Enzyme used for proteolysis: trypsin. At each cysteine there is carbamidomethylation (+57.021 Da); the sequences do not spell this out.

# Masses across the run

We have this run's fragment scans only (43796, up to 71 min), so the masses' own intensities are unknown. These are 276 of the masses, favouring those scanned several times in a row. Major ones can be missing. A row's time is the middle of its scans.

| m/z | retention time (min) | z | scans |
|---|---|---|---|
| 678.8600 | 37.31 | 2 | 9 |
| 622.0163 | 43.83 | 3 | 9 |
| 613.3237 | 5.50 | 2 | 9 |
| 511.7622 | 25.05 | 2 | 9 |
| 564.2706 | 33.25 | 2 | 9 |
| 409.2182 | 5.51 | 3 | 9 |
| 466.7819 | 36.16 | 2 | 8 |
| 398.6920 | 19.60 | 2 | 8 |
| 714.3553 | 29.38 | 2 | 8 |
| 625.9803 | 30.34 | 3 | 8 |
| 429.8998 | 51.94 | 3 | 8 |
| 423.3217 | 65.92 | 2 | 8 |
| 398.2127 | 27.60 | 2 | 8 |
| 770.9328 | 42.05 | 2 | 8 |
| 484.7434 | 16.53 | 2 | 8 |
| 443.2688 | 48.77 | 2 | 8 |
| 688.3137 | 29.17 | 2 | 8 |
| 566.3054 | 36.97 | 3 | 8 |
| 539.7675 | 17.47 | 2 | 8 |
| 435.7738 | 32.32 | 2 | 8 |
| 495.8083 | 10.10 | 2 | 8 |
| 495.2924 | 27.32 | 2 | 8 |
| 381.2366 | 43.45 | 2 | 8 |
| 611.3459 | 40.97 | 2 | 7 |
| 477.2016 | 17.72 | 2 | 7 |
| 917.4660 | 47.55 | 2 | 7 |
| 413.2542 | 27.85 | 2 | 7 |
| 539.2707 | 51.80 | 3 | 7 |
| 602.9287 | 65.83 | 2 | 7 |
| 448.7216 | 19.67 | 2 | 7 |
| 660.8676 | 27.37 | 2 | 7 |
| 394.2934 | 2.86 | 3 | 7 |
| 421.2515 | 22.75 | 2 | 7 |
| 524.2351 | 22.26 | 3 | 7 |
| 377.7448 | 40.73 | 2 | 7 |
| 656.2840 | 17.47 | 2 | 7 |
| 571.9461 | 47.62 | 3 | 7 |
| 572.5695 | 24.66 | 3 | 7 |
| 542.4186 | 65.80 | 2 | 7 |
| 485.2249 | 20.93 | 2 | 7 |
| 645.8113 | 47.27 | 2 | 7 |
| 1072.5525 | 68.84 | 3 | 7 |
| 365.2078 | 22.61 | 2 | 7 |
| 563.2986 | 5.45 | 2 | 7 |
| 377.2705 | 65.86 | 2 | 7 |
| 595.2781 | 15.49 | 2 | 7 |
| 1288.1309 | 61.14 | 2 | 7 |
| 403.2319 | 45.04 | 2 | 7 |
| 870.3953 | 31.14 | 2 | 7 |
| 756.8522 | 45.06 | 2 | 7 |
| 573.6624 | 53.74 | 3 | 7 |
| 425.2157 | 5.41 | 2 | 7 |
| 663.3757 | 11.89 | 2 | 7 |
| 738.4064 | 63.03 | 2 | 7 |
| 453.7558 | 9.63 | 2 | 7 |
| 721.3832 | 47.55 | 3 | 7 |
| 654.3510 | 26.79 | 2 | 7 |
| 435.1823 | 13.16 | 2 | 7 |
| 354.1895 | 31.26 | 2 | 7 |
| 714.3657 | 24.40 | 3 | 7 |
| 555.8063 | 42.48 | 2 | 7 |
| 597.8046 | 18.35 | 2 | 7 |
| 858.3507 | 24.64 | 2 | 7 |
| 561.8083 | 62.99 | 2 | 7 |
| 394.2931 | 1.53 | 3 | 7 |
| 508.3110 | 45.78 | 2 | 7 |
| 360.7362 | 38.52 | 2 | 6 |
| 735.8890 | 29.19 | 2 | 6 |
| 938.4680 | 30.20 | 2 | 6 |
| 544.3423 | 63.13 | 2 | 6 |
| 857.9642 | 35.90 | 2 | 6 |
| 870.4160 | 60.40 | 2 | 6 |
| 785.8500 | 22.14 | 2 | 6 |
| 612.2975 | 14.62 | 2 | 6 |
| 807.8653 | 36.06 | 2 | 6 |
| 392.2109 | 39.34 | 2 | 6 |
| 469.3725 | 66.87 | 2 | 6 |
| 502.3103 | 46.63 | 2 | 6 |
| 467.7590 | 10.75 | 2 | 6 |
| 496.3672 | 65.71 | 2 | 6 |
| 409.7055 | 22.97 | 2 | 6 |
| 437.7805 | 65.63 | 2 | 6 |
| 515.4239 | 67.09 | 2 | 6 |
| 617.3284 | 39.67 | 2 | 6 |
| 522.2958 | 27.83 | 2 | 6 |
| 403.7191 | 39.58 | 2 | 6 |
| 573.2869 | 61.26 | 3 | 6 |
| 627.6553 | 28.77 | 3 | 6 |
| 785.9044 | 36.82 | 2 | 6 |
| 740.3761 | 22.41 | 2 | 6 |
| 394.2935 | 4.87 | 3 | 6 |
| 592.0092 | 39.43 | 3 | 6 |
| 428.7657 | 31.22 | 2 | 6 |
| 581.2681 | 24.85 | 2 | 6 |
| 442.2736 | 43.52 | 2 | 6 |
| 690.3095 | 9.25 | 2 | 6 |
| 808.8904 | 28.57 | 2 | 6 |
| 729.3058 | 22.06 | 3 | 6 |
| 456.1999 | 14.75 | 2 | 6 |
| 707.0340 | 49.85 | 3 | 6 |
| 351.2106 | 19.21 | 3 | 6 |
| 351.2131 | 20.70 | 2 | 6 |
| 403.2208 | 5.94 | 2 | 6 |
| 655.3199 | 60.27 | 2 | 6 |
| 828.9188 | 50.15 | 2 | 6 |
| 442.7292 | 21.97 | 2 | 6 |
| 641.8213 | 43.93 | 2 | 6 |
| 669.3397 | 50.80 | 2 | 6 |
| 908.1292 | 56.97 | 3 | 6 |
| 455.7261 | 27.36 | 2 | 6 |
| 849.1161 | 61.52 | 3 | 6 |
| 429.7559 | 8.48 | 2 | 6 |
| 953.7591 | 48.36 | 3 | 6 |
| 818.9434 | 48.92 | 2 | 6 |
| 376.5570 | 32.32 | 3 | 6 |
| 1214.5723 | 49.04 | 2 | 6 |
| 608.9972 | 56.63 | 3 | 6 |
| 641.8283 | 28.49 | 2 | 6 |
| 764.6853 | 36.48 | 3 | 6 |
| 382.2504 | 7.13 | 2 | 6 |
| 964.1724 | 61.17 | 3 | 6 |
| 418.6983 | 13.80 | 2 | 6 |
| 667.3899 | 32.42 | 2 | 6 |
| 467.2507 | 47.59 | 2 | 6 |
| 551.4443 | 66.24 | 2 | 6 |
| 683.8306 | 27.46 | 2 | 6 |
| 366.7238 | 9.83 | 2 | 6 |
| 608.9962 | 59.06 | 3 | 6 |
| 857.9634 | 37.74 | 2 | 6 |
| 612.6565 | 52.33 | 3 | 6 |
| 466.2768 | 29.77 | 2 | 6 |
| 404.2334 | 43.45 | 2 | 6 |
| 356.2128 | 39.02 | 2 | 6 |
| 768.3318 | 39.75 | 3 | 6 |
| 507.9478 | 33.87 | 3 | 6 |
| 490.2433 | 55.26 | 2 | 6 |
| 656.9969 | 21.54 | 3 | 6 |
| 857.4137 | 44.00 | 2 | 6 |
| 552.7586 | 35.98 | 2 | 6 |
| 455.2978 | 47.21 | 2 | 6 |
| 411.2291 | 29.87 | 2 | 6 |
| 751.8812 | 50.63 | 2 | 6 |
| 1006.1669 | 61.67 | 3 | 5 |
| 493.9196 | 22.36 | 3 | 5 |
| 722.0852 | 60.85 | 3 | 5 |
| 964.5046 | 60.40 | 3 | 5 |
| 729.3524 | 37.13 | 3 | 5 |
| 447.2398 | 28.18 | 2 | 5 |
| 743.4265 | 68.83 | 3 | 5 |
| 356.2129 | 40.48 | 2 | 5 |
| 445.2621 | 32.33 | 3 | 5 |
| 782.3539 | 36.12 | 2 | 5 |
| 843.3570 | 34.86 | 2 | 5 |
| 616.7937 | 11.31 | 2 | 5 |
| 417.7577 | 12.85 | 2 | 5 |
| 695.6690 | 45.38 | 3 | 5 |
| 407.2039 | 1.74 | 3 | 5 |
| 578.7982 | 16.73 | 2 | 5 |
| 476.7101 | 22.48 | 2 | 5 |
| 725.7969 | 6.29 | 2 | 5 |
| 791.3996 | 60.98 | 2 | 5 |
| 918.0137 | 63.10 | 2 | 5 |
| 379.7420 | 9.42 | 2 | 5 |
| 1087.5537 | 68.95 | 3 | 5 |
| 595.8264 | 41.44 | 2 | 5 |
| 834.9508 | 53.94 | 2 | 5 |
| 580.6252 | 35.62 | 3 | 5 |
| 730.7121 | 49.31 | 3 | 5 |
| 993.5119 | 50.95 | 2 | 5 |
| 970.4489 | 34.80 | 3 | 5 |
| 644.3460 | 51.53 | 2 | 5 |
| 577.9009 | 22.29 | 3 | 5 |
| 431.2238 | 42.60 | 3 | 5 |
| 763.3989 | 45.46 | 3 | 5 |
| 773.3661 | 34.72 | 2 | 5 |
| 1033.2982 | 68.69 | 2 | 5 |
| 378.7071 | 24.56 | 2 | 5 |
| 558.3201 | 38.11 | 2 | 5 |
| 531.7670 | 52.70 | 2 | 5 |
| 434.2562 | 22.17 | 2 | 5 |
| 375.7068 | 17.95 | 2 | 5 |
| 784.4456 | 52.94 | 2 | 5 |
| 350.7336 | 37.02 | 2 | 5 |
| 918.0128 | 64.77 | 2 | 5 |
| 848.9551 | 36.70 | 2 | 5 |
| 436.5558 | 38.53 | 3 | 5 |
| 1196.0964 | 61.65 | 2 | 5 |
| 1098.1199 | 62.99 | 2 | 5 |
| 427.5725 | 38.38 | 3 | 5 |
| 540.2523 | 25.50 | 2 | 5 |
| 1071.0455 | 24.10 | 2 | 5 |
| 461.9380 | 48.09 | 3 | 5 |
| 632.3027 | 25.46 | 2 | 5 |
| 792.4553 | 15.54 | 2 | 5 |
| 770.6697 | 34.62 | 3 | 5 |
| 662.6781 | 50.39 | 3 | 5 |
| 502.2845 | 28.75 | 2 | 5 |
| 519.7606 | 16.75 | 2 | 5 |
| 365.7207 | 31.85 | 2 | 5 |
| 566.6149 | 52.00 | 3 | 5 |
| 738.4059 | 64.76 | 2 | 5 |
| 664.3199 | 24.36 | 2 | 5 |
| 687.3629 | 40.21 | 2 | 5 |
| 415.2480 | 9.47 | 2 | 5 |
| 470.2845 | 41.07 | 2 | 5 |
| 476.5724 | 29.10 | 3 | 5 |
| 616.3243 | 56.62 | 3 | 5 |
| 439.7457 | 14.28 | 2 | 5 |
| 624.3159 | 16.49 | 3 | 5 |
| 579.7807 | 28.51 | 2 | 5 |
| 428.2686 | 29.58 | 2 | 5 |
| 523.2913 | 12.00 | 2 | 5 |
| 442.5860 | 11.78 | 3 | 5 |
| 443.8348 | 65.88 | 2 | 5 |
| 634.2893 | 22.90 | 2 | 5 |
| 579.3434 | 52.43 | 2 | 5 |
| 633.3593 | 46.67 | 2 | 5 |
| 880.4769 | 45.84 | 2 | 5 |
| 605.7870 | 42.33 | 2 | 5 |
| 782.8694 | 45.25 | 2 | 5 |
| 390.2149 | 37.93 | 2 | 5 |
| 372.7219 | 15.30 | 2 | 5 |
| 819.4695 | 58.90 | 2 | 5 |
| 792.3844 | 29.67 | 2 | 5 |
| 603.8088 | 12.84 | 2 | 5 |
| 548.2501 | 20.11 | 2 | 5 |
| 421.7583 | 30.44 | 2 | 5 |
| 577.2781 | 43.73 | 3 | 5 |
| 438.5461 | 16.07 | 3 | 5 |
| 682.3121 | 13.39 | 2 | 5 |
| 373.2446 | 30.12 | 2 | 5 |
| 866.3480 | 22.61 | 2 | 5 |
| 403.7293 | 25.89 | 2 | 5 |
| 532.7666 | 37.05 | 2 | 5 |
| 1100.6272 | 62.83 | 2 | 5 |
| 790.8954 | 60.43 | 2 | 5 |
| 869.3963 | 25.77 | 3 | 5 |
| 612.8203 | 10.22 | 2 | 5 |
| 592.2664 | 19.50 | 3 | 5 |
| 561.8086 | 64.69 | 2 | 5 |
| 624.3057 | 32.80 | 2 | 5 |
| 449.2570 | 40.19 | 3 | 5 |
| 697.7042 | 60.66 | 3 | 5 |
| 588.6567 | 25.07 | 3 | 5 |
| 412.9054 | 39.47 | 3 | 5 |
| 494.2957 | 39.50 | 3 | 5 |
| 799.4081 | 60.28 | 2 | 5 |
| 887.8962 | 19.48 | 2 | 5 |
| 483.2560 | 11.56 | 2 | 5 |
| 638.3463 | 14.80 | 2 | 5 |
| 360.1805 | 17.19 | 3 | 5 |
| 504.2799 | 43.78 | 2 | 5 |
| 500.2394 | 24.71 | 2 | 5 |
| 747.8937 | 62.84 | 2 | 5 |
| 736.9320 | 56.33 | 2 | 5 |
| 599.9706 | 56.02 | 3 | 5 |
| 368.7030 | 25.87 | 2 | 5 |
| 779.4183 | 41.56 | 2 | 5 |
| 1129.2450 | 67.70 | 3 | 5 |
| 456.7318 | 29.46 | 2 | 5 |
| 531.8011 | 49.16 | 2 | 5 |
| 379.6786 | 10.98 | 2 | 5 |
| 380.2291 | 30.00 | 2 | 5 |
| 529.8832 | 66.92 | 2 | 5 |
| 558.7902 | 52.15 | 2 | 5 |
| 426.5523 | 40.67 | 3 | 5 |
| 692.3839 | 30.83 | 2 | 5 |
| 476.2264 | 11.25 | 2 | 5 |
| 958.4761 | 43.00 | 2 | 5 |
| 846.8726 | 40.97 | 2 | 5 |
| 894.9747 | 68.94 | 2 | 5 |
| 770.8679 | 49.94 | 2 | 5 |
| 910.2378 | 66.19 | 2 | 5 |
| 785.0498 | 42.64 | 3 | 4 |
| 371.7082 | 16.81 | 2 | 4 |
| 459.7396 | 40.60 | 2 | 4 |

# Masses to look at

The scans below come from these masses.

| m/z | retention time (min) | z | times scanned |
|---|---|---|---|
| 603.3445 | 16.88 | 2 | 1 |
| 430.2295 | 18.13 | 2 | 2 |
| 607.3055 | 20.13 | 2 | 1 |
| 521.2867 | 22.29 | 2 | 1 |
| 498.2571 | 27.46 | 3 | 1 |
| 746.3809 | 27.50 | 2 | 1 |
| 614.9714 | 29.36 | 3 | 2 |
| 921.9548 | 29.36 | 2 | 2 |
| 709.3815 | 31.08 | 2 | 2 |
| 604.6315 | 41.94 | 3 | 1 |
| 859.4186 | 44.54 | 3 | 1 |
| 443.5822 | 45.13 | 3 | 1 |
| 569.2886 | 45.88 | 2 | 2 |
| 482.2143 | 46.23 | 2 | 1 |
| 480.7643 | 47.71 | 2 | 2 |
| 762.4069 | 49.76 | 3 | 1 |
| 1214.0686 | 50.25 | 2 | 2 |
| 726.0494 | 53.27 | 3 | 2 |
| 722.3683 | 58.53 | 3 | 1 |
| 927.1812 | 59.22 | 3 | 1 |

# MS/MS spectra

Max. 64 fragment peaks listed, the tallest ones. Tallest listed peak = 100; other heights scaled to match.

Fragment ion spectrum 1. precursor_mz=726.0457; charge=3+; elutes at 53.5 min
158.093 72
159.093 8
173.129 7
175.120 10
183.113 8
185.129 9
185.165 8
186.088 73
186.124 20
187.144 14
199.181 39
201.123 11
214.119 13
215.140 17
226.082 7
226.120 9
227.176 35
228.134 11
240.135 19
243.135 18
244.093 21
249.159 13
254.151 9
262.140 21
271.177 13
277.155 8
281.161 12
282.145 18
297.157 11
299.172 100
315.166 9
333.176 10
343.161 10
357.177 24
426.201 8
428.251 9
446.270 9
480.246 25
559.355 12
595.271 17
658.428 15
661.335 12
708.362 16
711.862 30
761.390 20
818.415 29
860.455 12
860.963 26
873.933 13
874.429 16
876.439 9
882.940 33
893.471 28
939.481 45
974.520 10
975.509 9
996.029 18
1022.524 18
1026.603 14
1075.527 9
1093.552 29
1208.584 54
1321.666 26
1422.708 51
Sequences that fit:
1) NALLENVTLDAEGKIDFADK | 0.99
Annotation:
| m/z | ion |
|---|---|
| 158.093 | a2 |
| 173.129 | VT-CO internal |
| 183.113 | VT-H2O internal |
| 185.129 | AL internal |
| 186.088 | b2 |
| 186.124 | GK internal |
| 187.144 | TL-CO internal |
| 199.181 | LL-CO internal |
| 201.123 | VT internal |
| 214.119 | NV internal |
| 215.140 | TL internal |
| 226.082 | EN-H2O internal |
| 227.176 | LL internal |
| 243.135 | LE internal |
| 244.093 | EN internal |
| 262.140 | y2 |
| 271.177 | a3 |
| 281.161 | b3-H2O |
| 282.145 | b3-NH3 |
| 299.172 | b3 |
| 315.166 | y3-H2O |
| 333.176 | y3 |
| 343.161 | ENV internal |
| 357.177 | LEN internal |
| 428.251 | NVTL internal |
| 480.246 | y4 |
| 595.271 | y5 |
| 661.335 | y12++ |
| 708.362 | y6 |
| 711.862 | y13++ |
| 761.390 | y14++ |
| 818.415 | y15++ |
| 873.933 | y16-H2O++ |
| 874.429 | y16-NH3++ |
| 876.439 | y8-NH3 |
| 882.940 | y16++ |
| 893.471 | y8 |
| 939.481 | y17++ |
| 996.029 | y18++ |
| 1022.524 | y9 |
| 1093.552 | y10 |
| 1208.584 | y11 |
| 1321.666 | y12 |
| 1422.708 | y13 |

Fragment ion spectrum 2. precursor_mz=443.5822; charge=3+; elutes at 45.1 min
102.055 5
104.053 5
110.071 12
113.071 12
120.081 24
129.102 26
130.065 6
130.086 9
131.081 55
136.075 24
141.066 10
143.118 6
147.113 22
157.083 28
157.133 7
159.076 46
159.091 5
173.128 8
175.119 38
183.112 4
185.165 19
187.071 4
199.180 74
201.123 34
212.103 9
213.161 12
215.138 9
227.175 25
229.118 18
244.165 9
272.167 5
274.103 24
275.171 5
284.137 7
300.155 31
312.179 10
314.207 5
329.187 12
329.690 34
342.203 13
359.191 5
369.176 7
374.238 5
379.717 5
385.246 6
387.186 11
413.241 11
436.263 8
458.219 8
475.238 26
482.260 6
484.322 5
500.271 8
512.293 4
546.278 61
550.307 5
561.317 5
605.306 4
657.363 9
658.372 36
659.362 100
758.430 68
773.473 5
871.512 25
Sequences that fit:
1) ASADLLVLAYHR | 0.99
Annotation:
| m/z | ion |
|---|---|
| 110.071 | immonium H |
| 131.081 | a2 |
| 136.075 | immonium Y |
| 141.066 | b2-H2O |
| 159.076 | b2 |
| 175.119 | y1 |
| 185.165 | LV-CO internal |
| 187.071 | AD internal |
| 199.180 | LL-CO internal |
| 201.123 | DL-CO internal |
| 212.103 | b3-H2O |
| 213.161 | LV internal |
| 227.175 | LL internal |
| 229.118 | DL internal |
| 274.103 | SAD internal |
| 300.155 | ADL internal |
| 312.179 | y2 |
| 342.203 | DLL internal |
| 379.717 | y6++ |
| 387.186 | SADL internal |
| 413.241 | ADLL internal |
| 436.263 | y7++ |
| 458.219 | b5 |
| 475.238 | y3 |
| 546.278 | y4 |
| 550.307 | y9++ |
| 659.362 | y5 |
| 758.430 | y6 |
| 871.512 | y7 |

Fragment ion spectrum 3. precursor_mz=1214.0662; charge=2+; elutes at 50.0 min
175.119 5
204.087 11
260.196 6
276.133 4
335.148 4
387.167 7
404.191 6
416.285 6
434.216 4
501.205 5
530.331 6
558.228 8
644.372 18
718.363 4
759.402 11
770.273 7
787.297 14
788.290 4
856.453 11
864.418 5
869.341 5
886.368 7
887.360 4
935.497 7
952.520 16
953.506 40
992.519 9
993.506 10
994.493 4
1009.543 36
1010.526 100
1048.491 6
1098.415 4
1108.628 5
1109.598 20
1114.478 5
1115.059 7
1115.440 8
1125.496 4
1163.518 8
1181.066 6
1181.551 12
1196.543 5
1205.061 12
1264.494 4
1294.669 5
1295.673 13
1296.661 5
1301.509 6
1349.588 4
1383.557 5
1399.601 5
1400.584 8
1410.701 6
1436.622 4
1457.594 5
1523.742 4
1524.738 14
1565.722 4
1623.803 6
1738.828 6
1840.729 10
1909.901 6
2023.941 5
Sequences that fit:
1) QFQNGNDVNDWVGPPN[+0.9840]NNGVIK | 0.95
Annotation:
| m/z | ion |
|---|---|
| 260.196 | y2 |
| 276.133 | b2 |
| 387.167 | b3-NH3 |
| 404.191 | b3 |
| 416.285 | y4 |
| 501.205 | b4-NH3 |
| 530.331 | y5 |
| 558.228 | b5-NH3 |
| 644.372 | y6 |
| 759.402 | y7 |
| 787.297 | b7-NH3 |
| 856.453 | y8 |
| 886.368 | b8-NH3 |
| 953.506 | y9 |
| 993.506 | y10-NH3 |
| 1010.526 | y10 |
| 1109.598 | y11 |
| 1115.440 | b10-NH3 |
| 1205.061 | precursor-H2O++ |
| 1295.673 | y12 |
| 1301.509 | b11-NH3 |
| 1399.601 | b12-H2O |
| 1400.584 | b12-NH3 |
| 1410.701 | y13 |
| 1457.594 | b13-NH3 |
| 1524.738 | y14 |
| 1623.803 | y15 |
| 1738.828 | y16 |
| 1909.901 | y18 |
| 2023.941 | y19 |

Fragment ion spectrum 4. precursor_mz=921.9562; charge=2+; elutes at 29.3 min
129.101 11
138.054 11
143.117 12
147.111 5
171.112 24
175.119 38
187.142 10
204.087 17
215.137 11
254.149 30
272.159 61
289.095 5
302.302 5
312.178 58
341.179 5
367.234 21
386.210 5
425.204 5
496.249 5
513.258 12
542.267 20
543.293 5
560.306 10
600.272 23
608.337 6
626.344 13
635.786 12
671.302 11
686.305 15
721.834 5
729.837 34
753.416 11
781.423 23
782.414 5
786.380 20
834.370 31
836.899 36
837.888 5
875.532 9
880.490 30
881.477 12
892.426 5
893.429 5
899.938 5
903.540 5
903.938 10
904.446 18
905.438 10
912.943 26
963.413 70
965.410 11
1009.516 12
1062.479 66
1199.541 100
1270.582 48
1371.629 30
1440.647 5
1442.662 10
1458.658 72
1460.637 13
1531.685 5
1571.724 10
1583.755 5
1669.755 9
Sequences that fit:
1) GITISTAHVEYETEHR | 0.99
Annotation:
| m/z | ion |
|---|---|
| 143.117 | a2 |
| 171.112 | b2 |
| 175.119 | y1 |
| 187.142 | IT-CO internal |
| 215.137 | IT internal |
| 254.149 | b3-H2O |
| 272.159 | b3 |
| 312.178 | y2 |
| 367.234 | b4-H2O |
| 542.267 | y4 |
| 600.272 | y9++ |
| 626.344 | b7-H2O |
| 635.786 | y10++ |
| 671.302 | y5 |
| 686.305 | y11++ |
| 729.837 | y12++ |
| 781.423 | b8 |
| 786.380 | y13++ |
| 834.370 | y6 |
| 836.899 | y14++ |
| 880.490 | b9 |
| 893.429 | y15++ |
| 912.943 | precursor-H2O++ |
| 963.413 | y7 |
| 1009.516 | b10 |
| 1062.479 | y8 |
| 1199.541 | y9 |
| 1270.582 | y10 |
| 1371.629 | y11 |
| 1440.647 | y12-H2O |
| 1458.658 | y12 |
| 1571.724 | y13 |

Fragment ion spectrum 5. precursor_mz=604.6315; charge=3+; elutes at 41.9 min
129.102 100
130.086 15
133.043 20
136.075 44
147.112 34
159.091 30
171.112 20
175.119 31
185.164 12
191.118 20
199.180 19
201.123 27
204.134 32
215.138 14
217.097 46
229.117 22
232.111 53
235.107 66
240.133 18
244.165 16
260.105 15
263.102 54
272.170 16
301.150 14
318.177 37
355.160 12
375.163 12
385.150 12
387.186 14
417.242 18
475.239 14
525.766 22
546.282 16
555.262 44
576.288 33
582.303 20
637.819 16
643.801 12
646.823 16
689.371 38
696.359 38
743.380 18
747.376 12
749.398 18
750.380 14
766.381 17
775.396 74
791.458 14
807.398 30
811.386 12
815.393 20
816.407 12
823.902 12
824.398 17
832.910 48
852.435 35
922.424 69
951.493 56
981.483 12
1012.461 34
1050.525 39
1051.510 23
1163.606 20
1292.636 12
Sequences that fit:
1) FDGTVELKDGGFEVNGK | 0.99
Annotation:
| m/z | ion |
|---|---|
| 129.102 | y1-H2O |
| 130.086 | y1-NH3 |
| 147.112 | y1 |
| 201.123 | TV internal |
| 204.134 | y2 |
| 229.117 | VE internal |
| 235.107 | a2 |
| 263.102 | b2 |
| 301.150 | y3-NH3 |
| 318.177 | y3 |
| 387.186 | GTVE internal |
| 417.242 | y4 |
| 525.766 | y10++ |
| 546.282 | y5 |
| 582.303 | y11++ |
| 637.819 | y12-H2O++ |
| 646.823 | y12++ |
| 696.359 | y13++ |
| 750.380 | y7 |
| 766.381 | y15-H2O++ |
| 775.396 | y15++ |
| 807.398 | y8 |
| 823.902 | y16-H2O++ |
| 824.398 | y16-H2O++ isotope |
| 832.910 | y16++ |
| 922.424 | y9 |
| 1050.525 | y10 |
| 1163.606 | y11 |
| 1292.636 | y12 |

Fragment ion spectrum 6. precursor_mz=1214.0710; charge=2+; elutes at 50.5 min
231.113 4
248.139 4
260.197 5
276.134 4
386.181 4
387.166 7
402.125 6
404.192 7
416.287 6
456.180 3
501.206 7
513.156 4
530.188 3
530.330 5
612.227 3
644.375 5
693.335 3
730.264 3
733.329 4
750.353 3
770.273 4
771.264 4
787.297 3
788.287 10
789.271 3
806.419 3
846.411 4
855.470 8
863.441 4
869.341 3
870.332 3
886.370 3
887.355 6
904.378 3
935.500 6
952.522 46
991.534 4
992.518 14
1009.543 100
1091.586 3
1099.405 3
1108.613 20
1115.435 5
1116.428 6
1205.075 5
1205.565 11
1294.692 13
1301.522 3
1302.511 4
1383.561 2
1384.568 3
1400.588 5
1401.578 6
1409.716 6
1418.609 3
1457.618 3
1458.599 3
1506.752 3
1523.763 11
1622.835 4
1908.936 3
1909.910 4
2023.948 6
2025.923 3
Same precursor as scan 3 and at about the same time. A modification may sit on another residue here, which would move the fragments between the two sites. The peaks in common include that scan's b2, b3, y2, y4, y5, y6 and y19.
Sequences that fit:
1) QFQN[+0.9840]GNDVNDWVGPPNNNGVIK | 0.55
2) QFQNGN[+0.9840]DVNDWVGPPNNNGVIK | 0.35
The doubt is over which residue is modified.
Annotation, taking the likeliest candidate:
| m/z | ion |
|---|---|
| 248.139 | a2 |
| 260.197 | y2 |
| 276.134 | b2 |
| 386.181 | b3-H2O |
| 387.166 | b3-NH3 |
| 402.125 | N[+0.9840]GND internal |
| 404.192 | b3 |
| 416.287 | y4 |
| 501.206 | b4-H2O |
| 530.330 | y5 |
| 644.375 | y6 |
| 787.297 | b7-H2O |
| 788.287 | b7-NH3 |
| 855.470 | y8 |
| 886.370 | b8-H2O |
| 887.355 | b8-NH3 |
| 904.378 | b8 |
| 935.500 | y9-NH3 |
| 952.522 | y9 |
| 992.518 | y10-NH3 |
| 1009.543 | y10 |
| 1091.586 | y11-NH3 |
| 1108.613 | y11 |
| 1115.435 | b10-H2O |
| 1116.428 | b10-NH3 |
| 1205.075 | precursor-H2O++ |
| 1205.565 | precursor-NH3++ |
| 1294.692 | y12 |
| 1301.522 | b11-H2O |
| 1302.511 | b11-NH3 |
| 1400.588 | b12-H2O |
| 1401.578 | b12-NH3 |
| 1409.716 | y13 |
| 1418.609 | b12 |
| 1457.618 | b13-H2O |
| 1458.599 | b13-NH3 |
| 1523.763 | y14 |
| 1622.835 | y15 |
| 1908.936 | y18 |
| 2023.948 | y19 |

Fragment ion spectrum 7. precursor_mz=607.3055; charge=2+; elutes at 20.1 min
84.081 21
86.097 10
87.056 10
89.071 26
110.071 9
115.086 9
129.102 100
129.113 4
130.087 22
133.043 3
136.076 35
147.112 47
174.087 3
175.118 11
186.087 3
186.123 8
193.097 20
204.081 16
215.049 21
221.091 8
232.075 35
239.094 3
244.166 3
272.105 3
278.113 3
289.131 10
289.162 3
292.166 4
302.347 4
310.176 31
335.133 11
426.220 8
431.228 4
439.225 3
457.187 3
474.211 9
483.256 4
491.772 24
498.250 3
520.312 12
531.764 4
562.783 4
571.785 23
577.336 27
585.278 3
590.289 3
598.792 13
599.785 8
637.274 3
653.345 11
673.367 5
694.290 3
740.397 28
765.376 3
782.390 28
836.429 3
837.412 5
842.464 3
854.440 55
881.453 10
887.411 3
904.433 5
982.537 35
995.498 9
Sequences that fit:
1) ACKNYGPLYK | 0.99
Annotation:
| m/z | ion |
|---|---|
| 84.081 | immonium K-NH3 |
| 86.097 | immonium L/I |
| 87.056 | immonium N |
| 129.102 | y1-H2O |
| 130.087 | y1-NH3 |
| 133.043 | immonium C(cam) |
| 136.076 | immonium Y |
| 147.112 | y1 |
| 193.097 | YG-CO internal |
| 204.081 | a2 |
| 221.091 | YG internal |
| 232.075 | b2 |
| 278.113 | NY internal |
| 289.131 | CK internal |
| 292.166 | y2-H2O |
| 310.176 | y2 |
| 335.133 | NYG internal |
| 431.228 | YGPL internal |
| 457.187 | b4-NH3 |
| 474.211 | b4 |
| 483.256 | y8-NH3++ |
| 491.772 | y8++ |
| 520.312 | y4 |
| 571.785 | y9++ |
| 577.336 | y5 |
| 598.792 | precursor-NH3++ |
| 637.274 | b5 |
| 694.290 | b6 |
| 740.397 | y6 |
| 837.412 | y7-NH3 |
| 854.440 | y7 |
| 887.411 | b8-NH3 |
| 904.433 | b8 |
| 982.537 | y8 |

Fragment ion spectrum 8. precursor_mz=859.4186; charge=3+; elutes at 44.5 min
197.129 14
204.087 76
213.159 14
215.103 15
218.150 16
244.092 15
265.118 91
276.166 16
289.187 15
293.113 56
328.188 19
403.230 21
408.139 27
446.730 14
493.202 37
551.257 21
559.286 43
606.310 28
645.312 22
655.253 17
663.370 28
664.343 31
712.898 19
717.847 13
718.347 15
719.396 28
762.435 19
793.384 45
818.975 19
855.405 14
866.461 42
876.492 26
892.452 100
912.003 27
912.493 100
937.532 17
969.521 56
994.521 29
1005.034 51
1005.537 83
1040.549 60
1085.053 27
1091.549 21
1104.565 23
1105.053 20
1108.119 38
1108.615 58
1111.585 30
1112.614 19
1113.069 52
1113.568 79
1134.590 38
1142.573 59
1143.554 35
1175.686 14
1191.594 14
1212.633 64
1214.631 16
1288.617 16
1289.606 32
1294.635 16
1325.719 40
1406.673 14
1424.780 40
Sequences that fit:
1) YEDCADADLVVITAGAPQKPGETR | 0.99
Annotation:
| m/z | ion |
|---|---|
| 213.159 | LV internal |
| 265.118 | a2 |
| 276.166 | y2 |
| 293.113 | b2 |
| 328.188 | DLV internal |
| 408.139 | b3 |
| 559.286 | y5 |
| 663.370 | y13++ |
| 712.898 | y14++ |
| 762.435 | y15++ |
| 818.975 | y16++ |
| 876.492 | y17++ |
| 912.003 | y18++ |
| 912.493 | y8 |
| 969.521 | y19++ |
| 1005.034 | y20++ |
| 1005.537 | y20++ isotope |
| 1040.549 | y10 |
| 1085.053 | y21++ |
| 1111.585 | y11 |
| 1142.573 | y22++ |
| 1212.633 | y12 |
| 1288.617 | precursor++ |
| 1325.719 | y13 |
| 1424.780 | y14 |

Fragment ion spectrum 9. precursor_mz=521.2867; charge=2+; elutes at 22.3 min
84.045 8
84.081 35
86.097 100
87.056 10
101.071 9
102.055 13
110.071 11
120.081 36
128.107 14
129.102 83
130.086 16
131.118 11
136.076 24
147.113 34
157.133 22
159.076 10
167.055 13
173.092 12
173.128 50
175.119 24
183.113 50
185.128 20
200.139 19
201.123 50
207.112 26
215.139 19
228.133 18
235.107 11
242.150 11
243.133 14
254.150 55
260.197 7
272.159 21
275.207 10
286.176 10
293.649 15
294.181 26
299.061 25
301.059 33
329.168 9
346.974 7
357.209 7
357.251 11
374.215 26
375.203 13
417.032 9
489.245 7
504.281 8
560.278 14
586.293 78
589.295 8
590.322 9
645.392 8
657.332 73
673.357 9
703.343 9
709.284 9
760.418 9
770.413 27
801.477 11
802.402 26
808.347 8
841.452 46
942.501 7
Sequences that fit:
1) VTAIAPDAQR | 0.99
Annotation:
| m/z | ion |
|---|---|
| 84.045 | immonium Q-NH3 |
| 86.097 | immonium L/I |
| 101.071 | immonium Q |
| 157.133 | AI-CO internal |
| 173.092 | TA internal |
| 173.128 | a2 |
| 175.119 | y1 |
| 183.113 | b2-H2O |
| 185.128 | AI internal |
| 201.123 | b2 |
| 254.150 | b3-H2O |
| 272.159 | b3 |
| 286.176 | TAI internal |
| 293.649 | y5++ |
| 329.168 | y6++ |
| 374.215 | y3 |
| 489.245 | y4 |
| 586.293 | y5 |
| 657.332 | y6 |
| 770.413 | y7 |
| 841.452 | y8 |
| 942.501 | y9 |

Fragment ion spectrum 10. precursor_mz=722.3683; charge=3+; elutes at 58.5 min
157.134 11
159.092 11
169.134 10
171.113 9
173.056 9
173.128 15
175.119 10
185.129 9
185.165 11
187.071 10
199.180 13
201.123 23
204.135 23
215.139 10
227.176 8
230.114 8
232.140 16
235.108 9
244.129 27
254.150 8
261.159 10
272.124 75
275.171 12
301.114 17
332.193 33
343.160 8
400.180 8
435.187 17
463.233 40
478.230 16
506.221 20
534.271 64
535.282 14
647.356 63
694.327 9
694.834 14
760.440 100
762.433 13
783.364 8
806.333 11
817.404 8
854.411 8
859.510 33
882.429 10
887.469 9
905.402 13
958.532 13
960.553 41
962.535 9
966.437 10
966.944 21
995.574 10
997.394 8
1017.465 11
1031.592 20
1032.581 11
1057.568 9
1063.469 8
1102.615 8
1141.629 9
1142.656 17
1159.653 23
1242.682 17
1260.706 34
Sequences that fit:
1) DGVYAGGDAVTGAATVILAMGAGK | 0.99
Annotation:
| m/z | ion |
|---|---|
| 157.134 | LA-CO internal |
| 171.113 | AV internal |
| 173.056 | b2 |
| 173.128 | VT-CO internal |
| 185.129 | LA internal |
| 187.071 | DA internal |
| 199.180 | IL-CO internal |
| 201.123 | VT internal |
| 204.135 | y2 |
| 227.176 | IL internal |
| 230.114 | TGA internal |
| 235.108 | YA internal |
| 244.129 | a3 |
| 272.124 | b3 |
| 275.171 | y3 |
| 301.114 | AGGD internal |
| 332.193 | y4 |
| 343.160 | GDAV internal |
| 435.187 | b4 |
| 463.233 | y5 |
| 478.230 | a5 |
| 506.221 | b5 |
| 534.271 | y6 |
| 647.356 | y7 |
| 760.440 | y8 |
| 806.333 | b9 |
| 859.510 | y9 |
| 905.402 | b10 |
| 960.553 | y10 |
| 1031.592 | y11 |
| 1063.469 | b12 |
| 1159.653 | y13 |
| 1242.682 | y14-H2O |
| 1260.706 | y14 |

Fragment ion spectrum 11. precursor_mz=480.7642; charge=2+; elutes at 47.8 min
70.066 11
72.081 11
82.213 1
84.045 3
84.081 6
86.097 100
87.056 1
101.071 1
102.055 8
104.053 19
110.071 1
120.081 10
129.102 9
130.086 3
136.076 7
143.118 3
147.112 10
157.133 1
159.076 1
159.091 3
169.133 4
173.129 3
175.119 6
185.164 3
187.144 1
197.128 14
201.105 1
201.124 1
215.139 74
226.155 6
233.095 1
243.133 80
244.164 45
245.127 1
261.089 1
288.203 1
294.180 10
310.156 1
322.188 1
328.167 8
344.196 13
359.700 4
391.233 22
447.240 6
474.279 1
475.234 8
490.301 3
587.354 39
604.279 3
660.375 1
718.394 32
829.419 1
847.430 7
Sequences that fit:
1) LEMPVFPK | 0.99
Annotation:
| m/z | ion |
|---|---|
| 70.066 | immonium P |
| 72.081 | immonium V |
| 84.045 | immonium E-H2O |
| 84.081 | immonium K-NH3 |
| 86.097 | immonium L/I |
| 102.055 | immonium E |
| 104.053 | immonium M |
| 120.081 | immonium F |
| 129.102 | y1-H2O |
| 130.086 | y1-NH3 |
| 147.112 | y1 |
| 169.133 | PV-CO internal |
| 197.128 | PV internal |
| 215.139 | a2 |
| 226.155 | y2-H2O |
| 233.095 | EM-CO internal |
| 243.133 | b2 |
| 244.164 | y2 |
| 245.127 | FP internal |
| 261.089 | EM internal |
| 294.180 | y5++ |
| 328.167 | MPV internal |
| 344.196 | PVF internal |
| 359.700 | y6++ |
| 391.233 | y3 |
| 475.234 | MPVF internal |
| 490.301 | y4 |
| 587.354 | y5 |
| 718.394 | y6 |
| 829.419 | y7-H2O |
| 847.430 | y7 |

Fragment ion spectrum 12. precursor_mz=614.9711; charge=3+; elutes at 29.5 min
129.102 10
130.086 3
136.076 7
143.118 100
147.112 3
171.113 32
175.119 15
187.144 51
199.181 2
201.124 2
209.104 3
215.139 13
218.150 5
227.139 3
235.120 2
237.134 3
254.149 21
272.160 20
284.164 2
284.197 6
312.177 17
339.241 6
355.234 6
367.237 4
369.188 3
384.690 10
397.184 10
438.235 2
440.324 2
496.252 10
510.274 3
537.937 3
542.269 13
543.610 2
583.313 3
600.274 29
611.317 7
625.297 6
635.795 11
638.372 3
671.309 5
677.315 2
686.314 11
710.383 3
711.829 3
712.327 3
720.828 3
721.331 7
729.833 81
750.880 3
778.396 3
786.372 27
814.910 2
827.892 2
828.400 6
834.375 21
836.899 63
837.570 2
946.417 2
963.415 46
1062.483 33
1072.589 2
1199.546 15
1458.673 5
The same neutral mass as scan 4, in a different charge state and at about the same time. Recurring here: that scan's y8, y9, y9++, y10++, y11++, y12++, y13++ and y14++.
Sequences that fit:
1) GITISTAHVEYETEHR | 0.99
Annotation:
| m/z | ion |
|---|---|
| 136.076 | immonium Y |
| 143.118 | a2 |
| 171.113 | b2 |
| 175.119 | y1 |
| 187.144 | IT-CO internal |
| 201.124 | IS internal |
| 209.104 | AH internal |
| 215.139 | IT internal |
| 237.134 | HV internal |
| 254.149 | b3-H2O |
| 272.160 | b3 |
| 312.177 | y2 |
| 367.237 | b4-H2O |
| 397.184 | STAH internal |
| 542.269 | y4 |
| 600.274 | y9++ |
| 635.795 | y10++ |
| 671.309 | y5 |
| 677.315 | y11-H2O++ |
| 686.314 | y11++ |
| 720.828 | y12-H2O++ |
| 729.833 | y12++ |
| 786.372 | y13++ |
| 827.892 | y14-H2O++ |
| 834.375 | y6 |
| 836.899 | y14++ |
| 963.415 | y7 |
| 1062.483 | y8 |
| 1199.546 | y9 |

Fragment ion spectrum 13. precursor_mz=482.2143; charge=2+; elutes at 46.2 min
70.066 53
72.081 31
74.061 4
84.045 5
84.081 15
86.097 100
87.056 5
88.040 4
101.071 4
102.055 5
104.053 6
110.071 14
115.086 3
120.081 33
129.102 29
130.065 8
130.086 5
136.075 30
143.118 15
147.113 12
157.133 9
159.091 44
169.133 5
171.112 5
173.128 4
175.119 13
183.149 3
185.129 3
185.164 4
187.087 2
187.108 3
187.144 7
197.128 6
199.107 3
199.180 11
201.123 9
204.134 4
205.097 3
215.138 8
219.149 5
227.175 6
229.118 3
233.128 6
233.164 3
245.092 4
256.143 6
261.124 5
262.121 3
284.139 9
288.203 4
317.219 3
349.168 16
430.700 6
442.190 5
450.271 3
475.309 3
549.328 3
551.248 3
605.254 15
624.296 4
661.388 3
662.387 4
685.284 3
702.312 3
Sequences that fit: no confident match

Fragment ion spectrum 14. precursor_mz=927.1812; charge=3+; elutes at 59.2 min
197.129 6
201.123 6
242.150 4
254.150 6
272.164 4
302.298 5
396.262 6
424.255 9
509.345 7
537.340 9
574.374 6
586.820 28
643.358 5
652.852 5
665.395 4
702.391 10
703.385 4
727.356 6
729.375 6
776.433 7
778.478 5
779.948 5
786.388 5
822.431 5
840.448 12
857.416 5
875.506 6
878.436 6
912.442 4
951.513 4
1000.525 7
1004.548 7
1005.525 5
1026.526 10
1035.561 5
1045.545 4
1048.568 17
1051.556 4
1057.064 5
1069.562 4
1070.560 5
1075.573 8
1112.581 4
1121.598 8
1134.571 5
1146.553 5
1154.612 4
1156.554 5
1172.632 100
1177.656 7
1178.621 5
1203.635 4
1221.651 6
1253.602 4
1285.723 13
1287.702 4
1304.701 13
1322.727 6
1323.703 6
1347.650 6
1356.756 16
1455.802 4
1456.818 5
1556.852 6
Sequences that fit:
1) GLGPVLQIAEGWTVALPAEVSDKLWK selected as M+2 | 0.99
Annotation:
| m/z | ion |
|---|---|
| 197.129 | PV internal |
| 201.123 | TV internal |
| 242.150 | LQ internal |
| 254.150 | GPV internal |
| 396.262 | a5 |
| 424.255 | b5 |
| 509.345 | a6 |
| 537.340 | b6 |
| 574.374 | y4 |
| 586.820 | y10++ |
| 643.358 | y11++ |
| 665.395 | b7 |
| 776.433 | y6 |
| 778.478 | b8 |
| 875.506 | y7 |
| 1000.525 | y18++ |
| 1004.548 | y8 |
| 1048.568 | y19-NH3++ |
| 1057.064 | y19++ |
| 1075.573 | y9 |
| 1112.581 | y20-NH3++ |
| 1154.612 | y10-H2O |
| 1172.632 | y10 |
| 1177.656 | y21++ |
| 1203.635 | b12-H2O |
| 1221.651 | b12 |
| 1285.723 | y11 |
| 1304.701 | b13-H2O |
| 1322.727 | b13 |
| 1356.756 | y12 |
| 1455.802 | y13 |
| 1556.852 | y14 |

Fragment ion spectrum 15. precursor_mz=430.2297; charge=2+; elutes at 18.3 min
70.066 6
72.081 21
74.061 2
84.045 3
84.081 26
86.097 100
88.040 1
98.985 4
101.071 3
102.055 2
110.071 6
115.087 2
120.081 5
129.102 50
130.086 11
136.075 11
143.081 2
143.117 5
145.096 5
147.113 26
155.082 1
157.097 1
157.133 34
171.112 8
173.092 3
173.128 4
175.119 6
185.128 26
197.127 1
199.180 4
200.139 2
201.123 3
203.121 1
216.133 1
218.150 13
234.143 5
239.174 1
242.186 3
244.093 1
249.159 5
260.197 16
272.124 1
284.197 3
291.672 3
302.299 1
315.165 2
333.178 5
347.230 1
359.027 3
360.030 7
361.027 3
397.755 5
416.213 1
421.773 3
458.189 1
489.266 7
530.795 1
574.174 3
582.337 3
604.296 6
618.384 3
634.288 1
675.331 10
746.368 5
Sequences that fit:
1) LAADGVDAK | 0.99
Annotation:
| m/z | ion |
|---|---|
| 72.081 | immonium V |
| 84.081 | immonium K-NH3 |
| 86.097 | immonium L/I |
| 88.040 | immonium D |
| 115.087 | AA-CO internal |
| 129.102 | y1-H2O |
| 130.086 | y1-NH3 |
| 143.081 | AA internal |
| 147.113 | y1 |
| 157.097 | GV internal |
| 157.133 | a2 |
| 185.128 | b2 |
| 200.139 | y2-H2O |
| 201.123 | y2-NH3 |
| 218.150 | y2 |
| 244.093 | ADG internal |
| 272.124 | DGV internal |
| 315.165 | y3-H2O |
| 333.178 | y3 |
| 489.266 | y5 |
| 604.296 | y6 |
| 675.331 | y7 |
| 746.368 | y8 |

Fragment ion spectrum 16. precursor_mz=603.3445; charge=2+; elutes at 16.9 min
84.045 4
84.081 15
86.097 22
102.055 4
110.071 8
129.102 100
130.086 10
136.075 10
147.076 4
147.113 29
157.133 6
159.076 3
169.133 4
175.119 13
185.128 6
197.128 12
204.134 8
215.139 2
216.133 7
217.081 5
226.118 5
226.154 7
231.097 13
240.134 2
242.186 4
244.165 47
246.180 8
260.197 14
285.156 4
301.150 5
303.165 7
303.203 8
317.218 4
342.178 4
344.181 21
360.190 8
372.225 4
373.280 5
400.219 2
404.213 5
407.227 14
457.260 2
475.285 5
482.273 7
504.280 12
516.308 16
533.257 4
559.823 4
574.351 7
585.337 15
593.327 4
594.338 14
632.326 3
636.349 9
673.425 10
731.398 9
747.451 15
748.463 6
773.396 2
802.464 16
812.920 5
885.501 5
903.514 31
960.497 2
Sequences that fit:
1) SSKTEVVASAVK | 0.90
Annotation:
| m/z | ion |
|---|---|
| 84.045 | immonium E-H2O |
| 84.081 | immonium K-NH3 |
| 102.055 | immonium E |
| 129.102 | y1-H2O |
| 130.086 | y1-NH3 |
| 147.076 | a2 |
| 147.113 | y1 |
| 246.180 | y2 |
| 285.156 | b3-H2O |
| 303.165 | b3 |
| 317.218 | y3 |
| 404.213 | b4 |
| 475.285 | y5 |
| 516.308 | y10++ |
| 533.257 | b5 |
| 559.823 | y11++ |
| 574.351 | y6 |
| 594.338 | precursor-H2O++ |
| 632.326 | b6 |
| 673.425 | y7 |
| 731.398 | b7 |
| 802.464 | y8 |
| 885.501 | y9-H2O |
| 903.514 | y9 |
| 960.497 | b10 |

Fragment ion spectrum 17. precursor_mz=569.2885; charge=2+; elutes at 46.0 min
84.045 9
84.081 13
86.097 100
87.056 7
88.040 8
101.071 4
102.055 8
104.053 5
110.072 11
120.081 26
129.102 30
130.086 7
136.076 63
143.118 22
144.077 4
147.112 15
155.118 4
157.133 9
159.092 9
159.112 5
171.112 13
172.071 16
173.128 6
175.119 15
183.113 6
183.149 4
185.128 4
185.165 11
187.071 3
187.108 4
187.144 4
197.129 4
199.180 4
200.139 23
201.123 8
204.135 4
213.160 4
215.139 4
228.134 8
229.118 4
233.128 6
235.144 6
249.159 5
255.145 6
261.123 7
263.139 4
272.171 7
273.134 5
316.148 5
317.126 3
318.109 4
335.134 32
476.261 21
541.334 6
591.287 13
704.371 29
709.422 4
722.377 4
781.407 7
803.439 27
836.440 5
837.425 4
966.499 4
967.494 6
Sequences that fit:
1) NGYVLDGFPR | 0.99
Annotation:
| m/z | ion |
|---|---|
| 86.097 | immonium L/I |
| 87.056 | a1 |
| 88.040 | immonium D |
| 120.081 | immonium F |
| 136.076 | immonium Y |
| 144.077 | a2 |
| 172.071 | b2 |
| 175.119 | y1 |
| 185.165 | VL-CO internal |
| 201.123 | LD-CO internal |
| 213.160 | VL internal |
| 229.118 | LD internal |
| 235.144 | YV-CO internal |
| 255.145 | y2-NH3 |
| 263.139 | YV internal |
| 272.171 | y2 |
| 317.126 | b3-H2O |
| 318.109 | b3-NH3 |
| 335.134 | b3 |
| 476.261 | y4 |
| 591.287 | y5 |
| 704.371 | y6 |
| 803.439 | y7 |
| 966.499 | y8 |

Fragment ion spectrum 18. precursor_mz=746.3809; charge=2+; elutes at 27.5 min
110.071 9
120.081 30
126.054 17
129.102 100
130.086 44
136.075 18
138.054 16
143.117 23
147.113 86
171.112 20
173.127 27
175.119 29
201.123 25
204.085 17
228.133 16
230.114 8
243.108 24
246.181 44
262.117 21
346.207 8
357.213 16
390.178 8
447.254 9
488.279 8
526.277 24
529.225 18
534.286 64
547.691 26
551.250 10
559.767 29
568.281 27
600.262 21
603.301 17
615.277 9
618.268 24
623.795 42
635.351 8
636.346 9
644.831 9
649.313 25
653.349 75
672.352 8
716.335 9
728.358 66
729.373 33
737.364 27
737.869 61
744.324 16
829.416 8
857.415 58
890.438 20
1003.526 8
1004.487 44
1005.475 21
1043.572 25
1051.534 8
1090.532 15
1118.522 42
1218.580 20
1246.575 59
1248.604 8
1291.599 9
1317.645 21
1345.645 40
Sequences that fit:
1) ADNERGTIFNQVK | 0.99
Annotation:
| m/z | ion |
|---|---|
| 120.081 | immonium F |
| 129.102 | y1-H2O |
| 130.086 | y1-NH3 |
| 147.113 | y1 |
| 228.133 | QV internal |
| 243.108 | NQ internal |
| 246.181 | y2 |
| 262.117 | FN internal |
| 357.213 | y3-NH3 |
| 390.178 | FNQ internal |
| 488.279 | y4 |
| 551.250 | b10-NH3++ |
| 559.767 | b10++ |
| 615.277 | b11-NH3++ |
| 623.795 | b11++ |
| 635.351 | y5 |
| 644.831 | y11-NH3++ |
| 653.349 | y11++ |
| 716.335 | a7 |
| 737.364 | precursor-H2O++ |
| 737.869 | precursor-NH3++ |
| 744.324 | b7 |
| 829.416 | a8 |
| 857.415 | b8 |
| 1004.487 | b9 |
| 1090.532 | a10 |
| 1118.522 | b10 |
| 1218.580 | a11 |
| 1246.575 | b11 |
| 1345.645 | b12 |

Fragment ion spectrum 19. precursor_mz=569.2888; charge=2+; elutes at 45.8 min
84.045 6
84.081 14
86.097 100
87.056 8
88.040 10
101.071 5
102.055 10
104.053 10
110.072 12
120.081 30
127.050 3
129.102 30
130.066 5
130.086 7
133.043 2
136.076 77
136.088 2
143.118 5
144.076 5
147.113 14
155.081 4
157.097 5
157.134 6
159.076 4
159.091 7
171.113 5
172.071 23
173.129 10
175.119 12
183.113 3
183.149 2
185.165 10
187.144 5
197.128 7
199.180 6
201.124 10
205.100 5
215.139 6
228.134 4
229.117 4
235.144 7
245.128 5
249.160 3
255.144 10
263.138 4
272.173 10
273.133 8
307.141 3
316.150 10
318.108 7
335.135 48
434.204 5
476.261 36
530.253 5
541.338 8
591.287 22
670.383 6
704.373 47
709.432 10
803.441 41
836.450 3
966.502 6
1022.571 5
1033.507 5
The same precursor as scan 17 and at about the same time. The peaks in common include that scan's b3, y1, y2, y4, y5, y6, y7 and y8.
Sequences that fit:
1) NGYVLDGFPR | 0.99
Annotation:
| m/z | ion |
|---|---|
| 86.097 | immonium L/I |
| 87.056 | a1 |
| 88.040 | immonium D |
| 120.081 | immonium F |
| 136.076 | immonium Y |
| 144.076 | a2 |
| 172.071 | b2 |
| 175.119 | y1 |
| 201.124 | LD-CO internal |
| 229.117 | LD internal |
| 235.144 | YV-CO internal |
| 245.128 | FP internal |
| 255.144 | y2-NH3 |
| 263.138 | YV internal |
| 272.173 | y2 |
| 307.141 | a3 |
| 318.108 | b3-NH3 |
| 335.135 | b3 |
| 434.204 | b4 |
| 476.261 | y4 |
| 591.287 | y5 |
| 704.373 | y6 |
| 803.441 | y7 |
| 966.502 | y8 |

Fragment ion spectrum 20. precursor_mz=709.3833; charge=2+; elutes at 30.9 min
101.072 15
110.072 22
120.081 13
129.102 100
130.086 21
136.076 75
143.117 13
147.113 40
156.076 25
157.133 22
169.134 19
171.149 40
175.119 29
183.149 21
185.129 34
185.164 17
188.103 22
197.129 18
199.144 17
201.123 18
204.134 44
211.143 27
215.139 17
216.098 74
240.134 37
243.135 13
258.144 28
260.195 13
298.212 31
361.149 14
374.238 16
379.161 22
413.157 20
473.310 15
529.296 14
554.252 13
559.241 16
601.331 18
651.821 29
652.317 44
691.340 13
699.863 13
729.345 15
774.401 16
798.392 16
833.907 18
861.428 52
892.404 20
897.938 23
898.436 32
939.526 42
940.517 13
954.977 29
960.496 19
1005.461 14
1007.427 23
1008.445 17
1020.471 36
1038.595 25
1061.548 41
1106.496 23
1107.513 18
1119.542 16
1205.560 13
Sequences that fit:
1) AILVGVDGSHASYK selected as M+1 | 0.35
2) LACVGGALTAENLK selected as M+1 | 0.05
3) something else | 0.60
More than one sequence is compatible with the scan.
Annotation, taking the likeliest candidate:
| m/z | ion |
|---|---|
| 110.072 | immonium H |
| 129.102 | y1-H2O |
| 130.086 | y1-NH3 |
| 136.076 | immonium Y |
| 147.113 | y1 |
| 157.133 | a2 |
| 185.129 | b2 |
| 298.212 | b3 |
| 1020.471 | y10 |
| 1119.542 | y11 |

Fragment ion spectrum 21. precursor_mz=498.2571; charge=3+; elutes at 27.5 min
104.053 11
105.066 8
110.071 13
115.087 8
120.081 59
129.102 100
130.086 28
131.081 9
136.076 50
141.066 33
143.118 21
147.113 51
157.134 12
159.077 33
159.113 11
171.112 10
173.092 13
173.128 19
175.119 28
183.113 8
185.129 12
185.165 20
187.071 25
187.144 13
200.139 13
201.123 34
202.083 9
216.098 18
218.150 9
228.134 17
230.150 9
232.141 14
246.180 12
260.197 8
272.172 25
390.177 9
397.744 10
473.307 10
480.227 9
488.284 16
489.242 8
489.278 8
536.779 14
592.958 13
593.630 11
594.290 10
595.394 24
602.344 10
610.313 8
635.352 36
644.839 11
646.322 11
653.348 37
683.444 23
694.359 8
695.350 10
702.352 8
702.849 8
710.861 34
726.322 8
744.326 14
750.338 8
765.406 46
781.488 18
Sequences that fit:
1) ADNERGTIFNQVK selected as M+1 | 0.99
Annotation:
| m/z | ion |
|---|---|
| 120.081 | immonium F |
| 129.102 | y1-H2O |
| 130.086 | y1-NH3 |
| 147.113 | y1 |
| 159.077 | a2 |
| 187.071 | b2 |
| 246.180 | y2 |
| 390.177 | FNQ internal |
| 488.284 | y4 |
| 489.242 | FNQV internal |
| 635.352 | y5 |
| 644.839 | y11-NH3++ |
| 653.348 | y11++ |
| 702.352 | y12-NH3++ |
| 702.849 | y12-NH3++ isotope |
| 710.861 | y12++ |
| 726.322 | b7-H2O |
| 744.326 | b7 |

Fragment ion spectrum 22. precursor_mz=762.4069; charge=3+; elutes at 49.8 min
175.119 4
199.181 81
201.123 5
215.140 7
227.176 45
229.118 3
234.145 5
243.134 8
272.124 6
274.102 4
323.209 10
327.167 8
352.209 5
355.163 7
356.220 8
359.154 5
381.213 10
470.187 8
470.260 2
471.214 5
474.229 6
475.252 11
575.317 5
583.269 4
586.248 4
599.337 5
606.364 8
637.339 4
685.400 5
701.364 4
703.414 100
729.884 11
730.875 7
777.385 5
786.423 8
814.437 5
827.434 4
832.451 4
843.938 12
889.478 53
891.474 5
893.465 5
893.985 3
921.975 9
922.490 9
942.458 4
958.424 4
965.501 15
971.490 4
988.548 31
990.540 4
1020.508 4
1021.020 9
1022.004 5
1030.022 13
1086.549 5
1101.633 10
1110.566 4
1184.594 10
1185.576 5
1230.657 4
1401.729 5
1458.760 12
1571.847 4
Sequences that fit:
1) LLESGVDLGGNELVGEPPKFSK | 0.99
Annotation:
| m/z | ion |
|---|---|
| 199.181 | a2 |
| 201.123 | DL-CO internal |
| 215.140 | LE-CO internal |
| 227.176 | b2 |
| 229.118 | DL internal |
| 234.145 | y2 |
| 243.134 | LE internal |
| 272.124 | GVD internal |
| 274.102 | ESG internal |
| 323.209 | PPK internal |
| 352.209 | y6++ |
| 356.220 | b3 |
| 359.154 | SGVD internal |
| 381.213 | y3 |
| 599.337 | b6 |
| 606.364 | y5 |
| 685.400 | y6-H2O |
| 701.364 | y13++ |
| 703.414 | y6 |
| 729.884 | y14++ |
| 786.423 | y15++ |
| 814.437 | y7-H2O |
| 832.451 | y7 |
| 843.938 | y16++ |
| 889.478 | y8 |
| 893.465 | y17++ |
| 921.975 | y18++ |
| 965.501 | y19++ |
| 988.548 | y9 |
| 1021.020 | y20-H2O++ |
| 1030.022 | y20++ |
| 1086.549 | y21++ |
| 1101.633 | y10 |
| 1184.594 | b12 |
| 1230.657 | y11 |
| 1401.729 | y13 |
| 1458.760 | y14 |
| 1571.847 | y15 |

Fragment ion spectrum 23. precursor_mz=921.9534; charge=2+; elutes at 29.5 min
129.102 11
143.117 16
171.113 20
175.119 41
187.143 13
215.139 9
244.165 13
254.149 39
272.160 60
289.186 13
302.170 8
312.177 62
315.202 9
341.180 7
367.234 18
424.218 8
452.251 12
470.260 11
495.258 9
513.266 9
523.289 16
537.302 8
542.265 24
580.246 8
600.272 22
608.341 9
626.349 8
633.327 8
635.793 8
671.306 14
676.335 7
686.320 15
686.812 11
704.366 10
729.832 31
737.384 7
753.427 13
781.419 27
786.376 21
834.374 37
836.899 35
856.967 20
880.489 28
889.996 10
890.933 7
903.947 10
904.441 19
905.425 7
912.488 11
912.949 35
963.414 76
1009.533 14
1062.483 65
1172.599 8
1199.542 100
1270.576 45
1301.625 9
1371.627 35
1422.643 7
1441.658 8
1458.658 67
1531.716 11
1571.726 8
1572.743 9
The same neutral mass as scan 12, in a different charge state and at about the same time. Recurring here: scan 12's y8, y9, y9++, y10++, y11++, y12++, y13++ and y14++.
Sequences that fit:
1) GITISTAHVEYETEHR | 0.99
Annotation:
| m/z | ion |
|---|---|
| 143.117 | a2 |
| 171.113 | b2 |
| 175.119 | y1 |
| 187.143 | IT-CO internal |
| 215.139 | IT internal |
| 244.165 | a3 |
| 254.149 | b3-H2O |
| 272.160 | b3 |
| 302.170 | TIS internal |
| 312.177 | y2 |
| 367.234 | b4-H2O |
| 542.265 | y4 |
| 600.272 | y9++ |
| 626.349 | b7-H2O |
| 635.793 | y10++ |
| 671.306 | y5 |
| 686.320 | y11++ |
| 729.832 | y12++ |
| 753.427 | a8 |
| 781.419 | b8 |
| 786.376 | y13++ |
| 834.374 | y6 |
| 836.899 | y14++ |
| 880.489 | b9 |
| 912.949 | precursor-H2O++ |
| 963.414 | y7 |
| 1009.533 | b10 |
| 1062.483 | y8 |
| 1172.599 | b11 |
| 1199.542 | y9 |
| 1270.576 | y10 |
| 1301.625 | b12 |
| 1371.627 | y11 |
| 1458.658 | y12 |
| 1531.716 | b14 |

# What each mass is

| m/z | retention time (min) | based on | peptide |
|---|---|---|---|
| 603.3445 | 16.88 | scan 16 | SSKTEVVASAVK |
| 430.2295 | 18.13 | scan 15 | LAADGVDAK |
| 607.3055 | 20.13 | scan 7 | ACKNYGPLYK |
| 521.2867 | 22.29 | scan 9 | VTAIAPDAQR |
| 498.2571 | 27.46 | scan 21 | ADNERGTIFNQVK selected as M+1 |
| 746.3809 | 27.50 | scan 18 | ADNERGTIFNQVK |
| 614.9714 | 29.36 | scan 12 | GITISTAHVEYETEHR |
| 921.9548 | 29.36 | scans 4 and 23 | GITISTAHVEYETEHR |
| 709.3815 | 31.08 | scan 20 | AILVGVDGSHASYK selected as M+1 (only a guess) |
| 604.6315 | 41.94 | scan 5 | FDGTVELKDGGFEVNGK |
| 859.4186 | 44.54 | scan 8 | YEDCADADLVVITAGAPQKPGETR |
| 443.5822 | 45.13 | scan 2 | ASADLLVLAYHR |
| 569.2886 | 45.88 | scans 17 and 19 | NGYVLDGFPR |
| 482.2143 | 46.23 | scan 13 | not assigned |
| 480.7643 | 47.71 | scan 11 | LEMPVFPK |
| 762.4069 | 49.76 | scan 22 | LLESGVDLGGNELVGEPPKFSK |
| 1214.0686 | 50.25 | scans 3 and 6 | QFQNGNDVNDWVGPPN[+0.9840]NNGVIK |
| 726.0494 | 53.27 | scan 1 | NALLENVTLDAEGKIDFADK |
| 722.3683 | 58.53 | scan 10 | DGVYAGGDAVTGAATVILAMGAGK |
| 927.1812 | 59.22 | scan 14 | GLGPVLQIAEGWTVALPAEVSDKLWK selected as M+2 |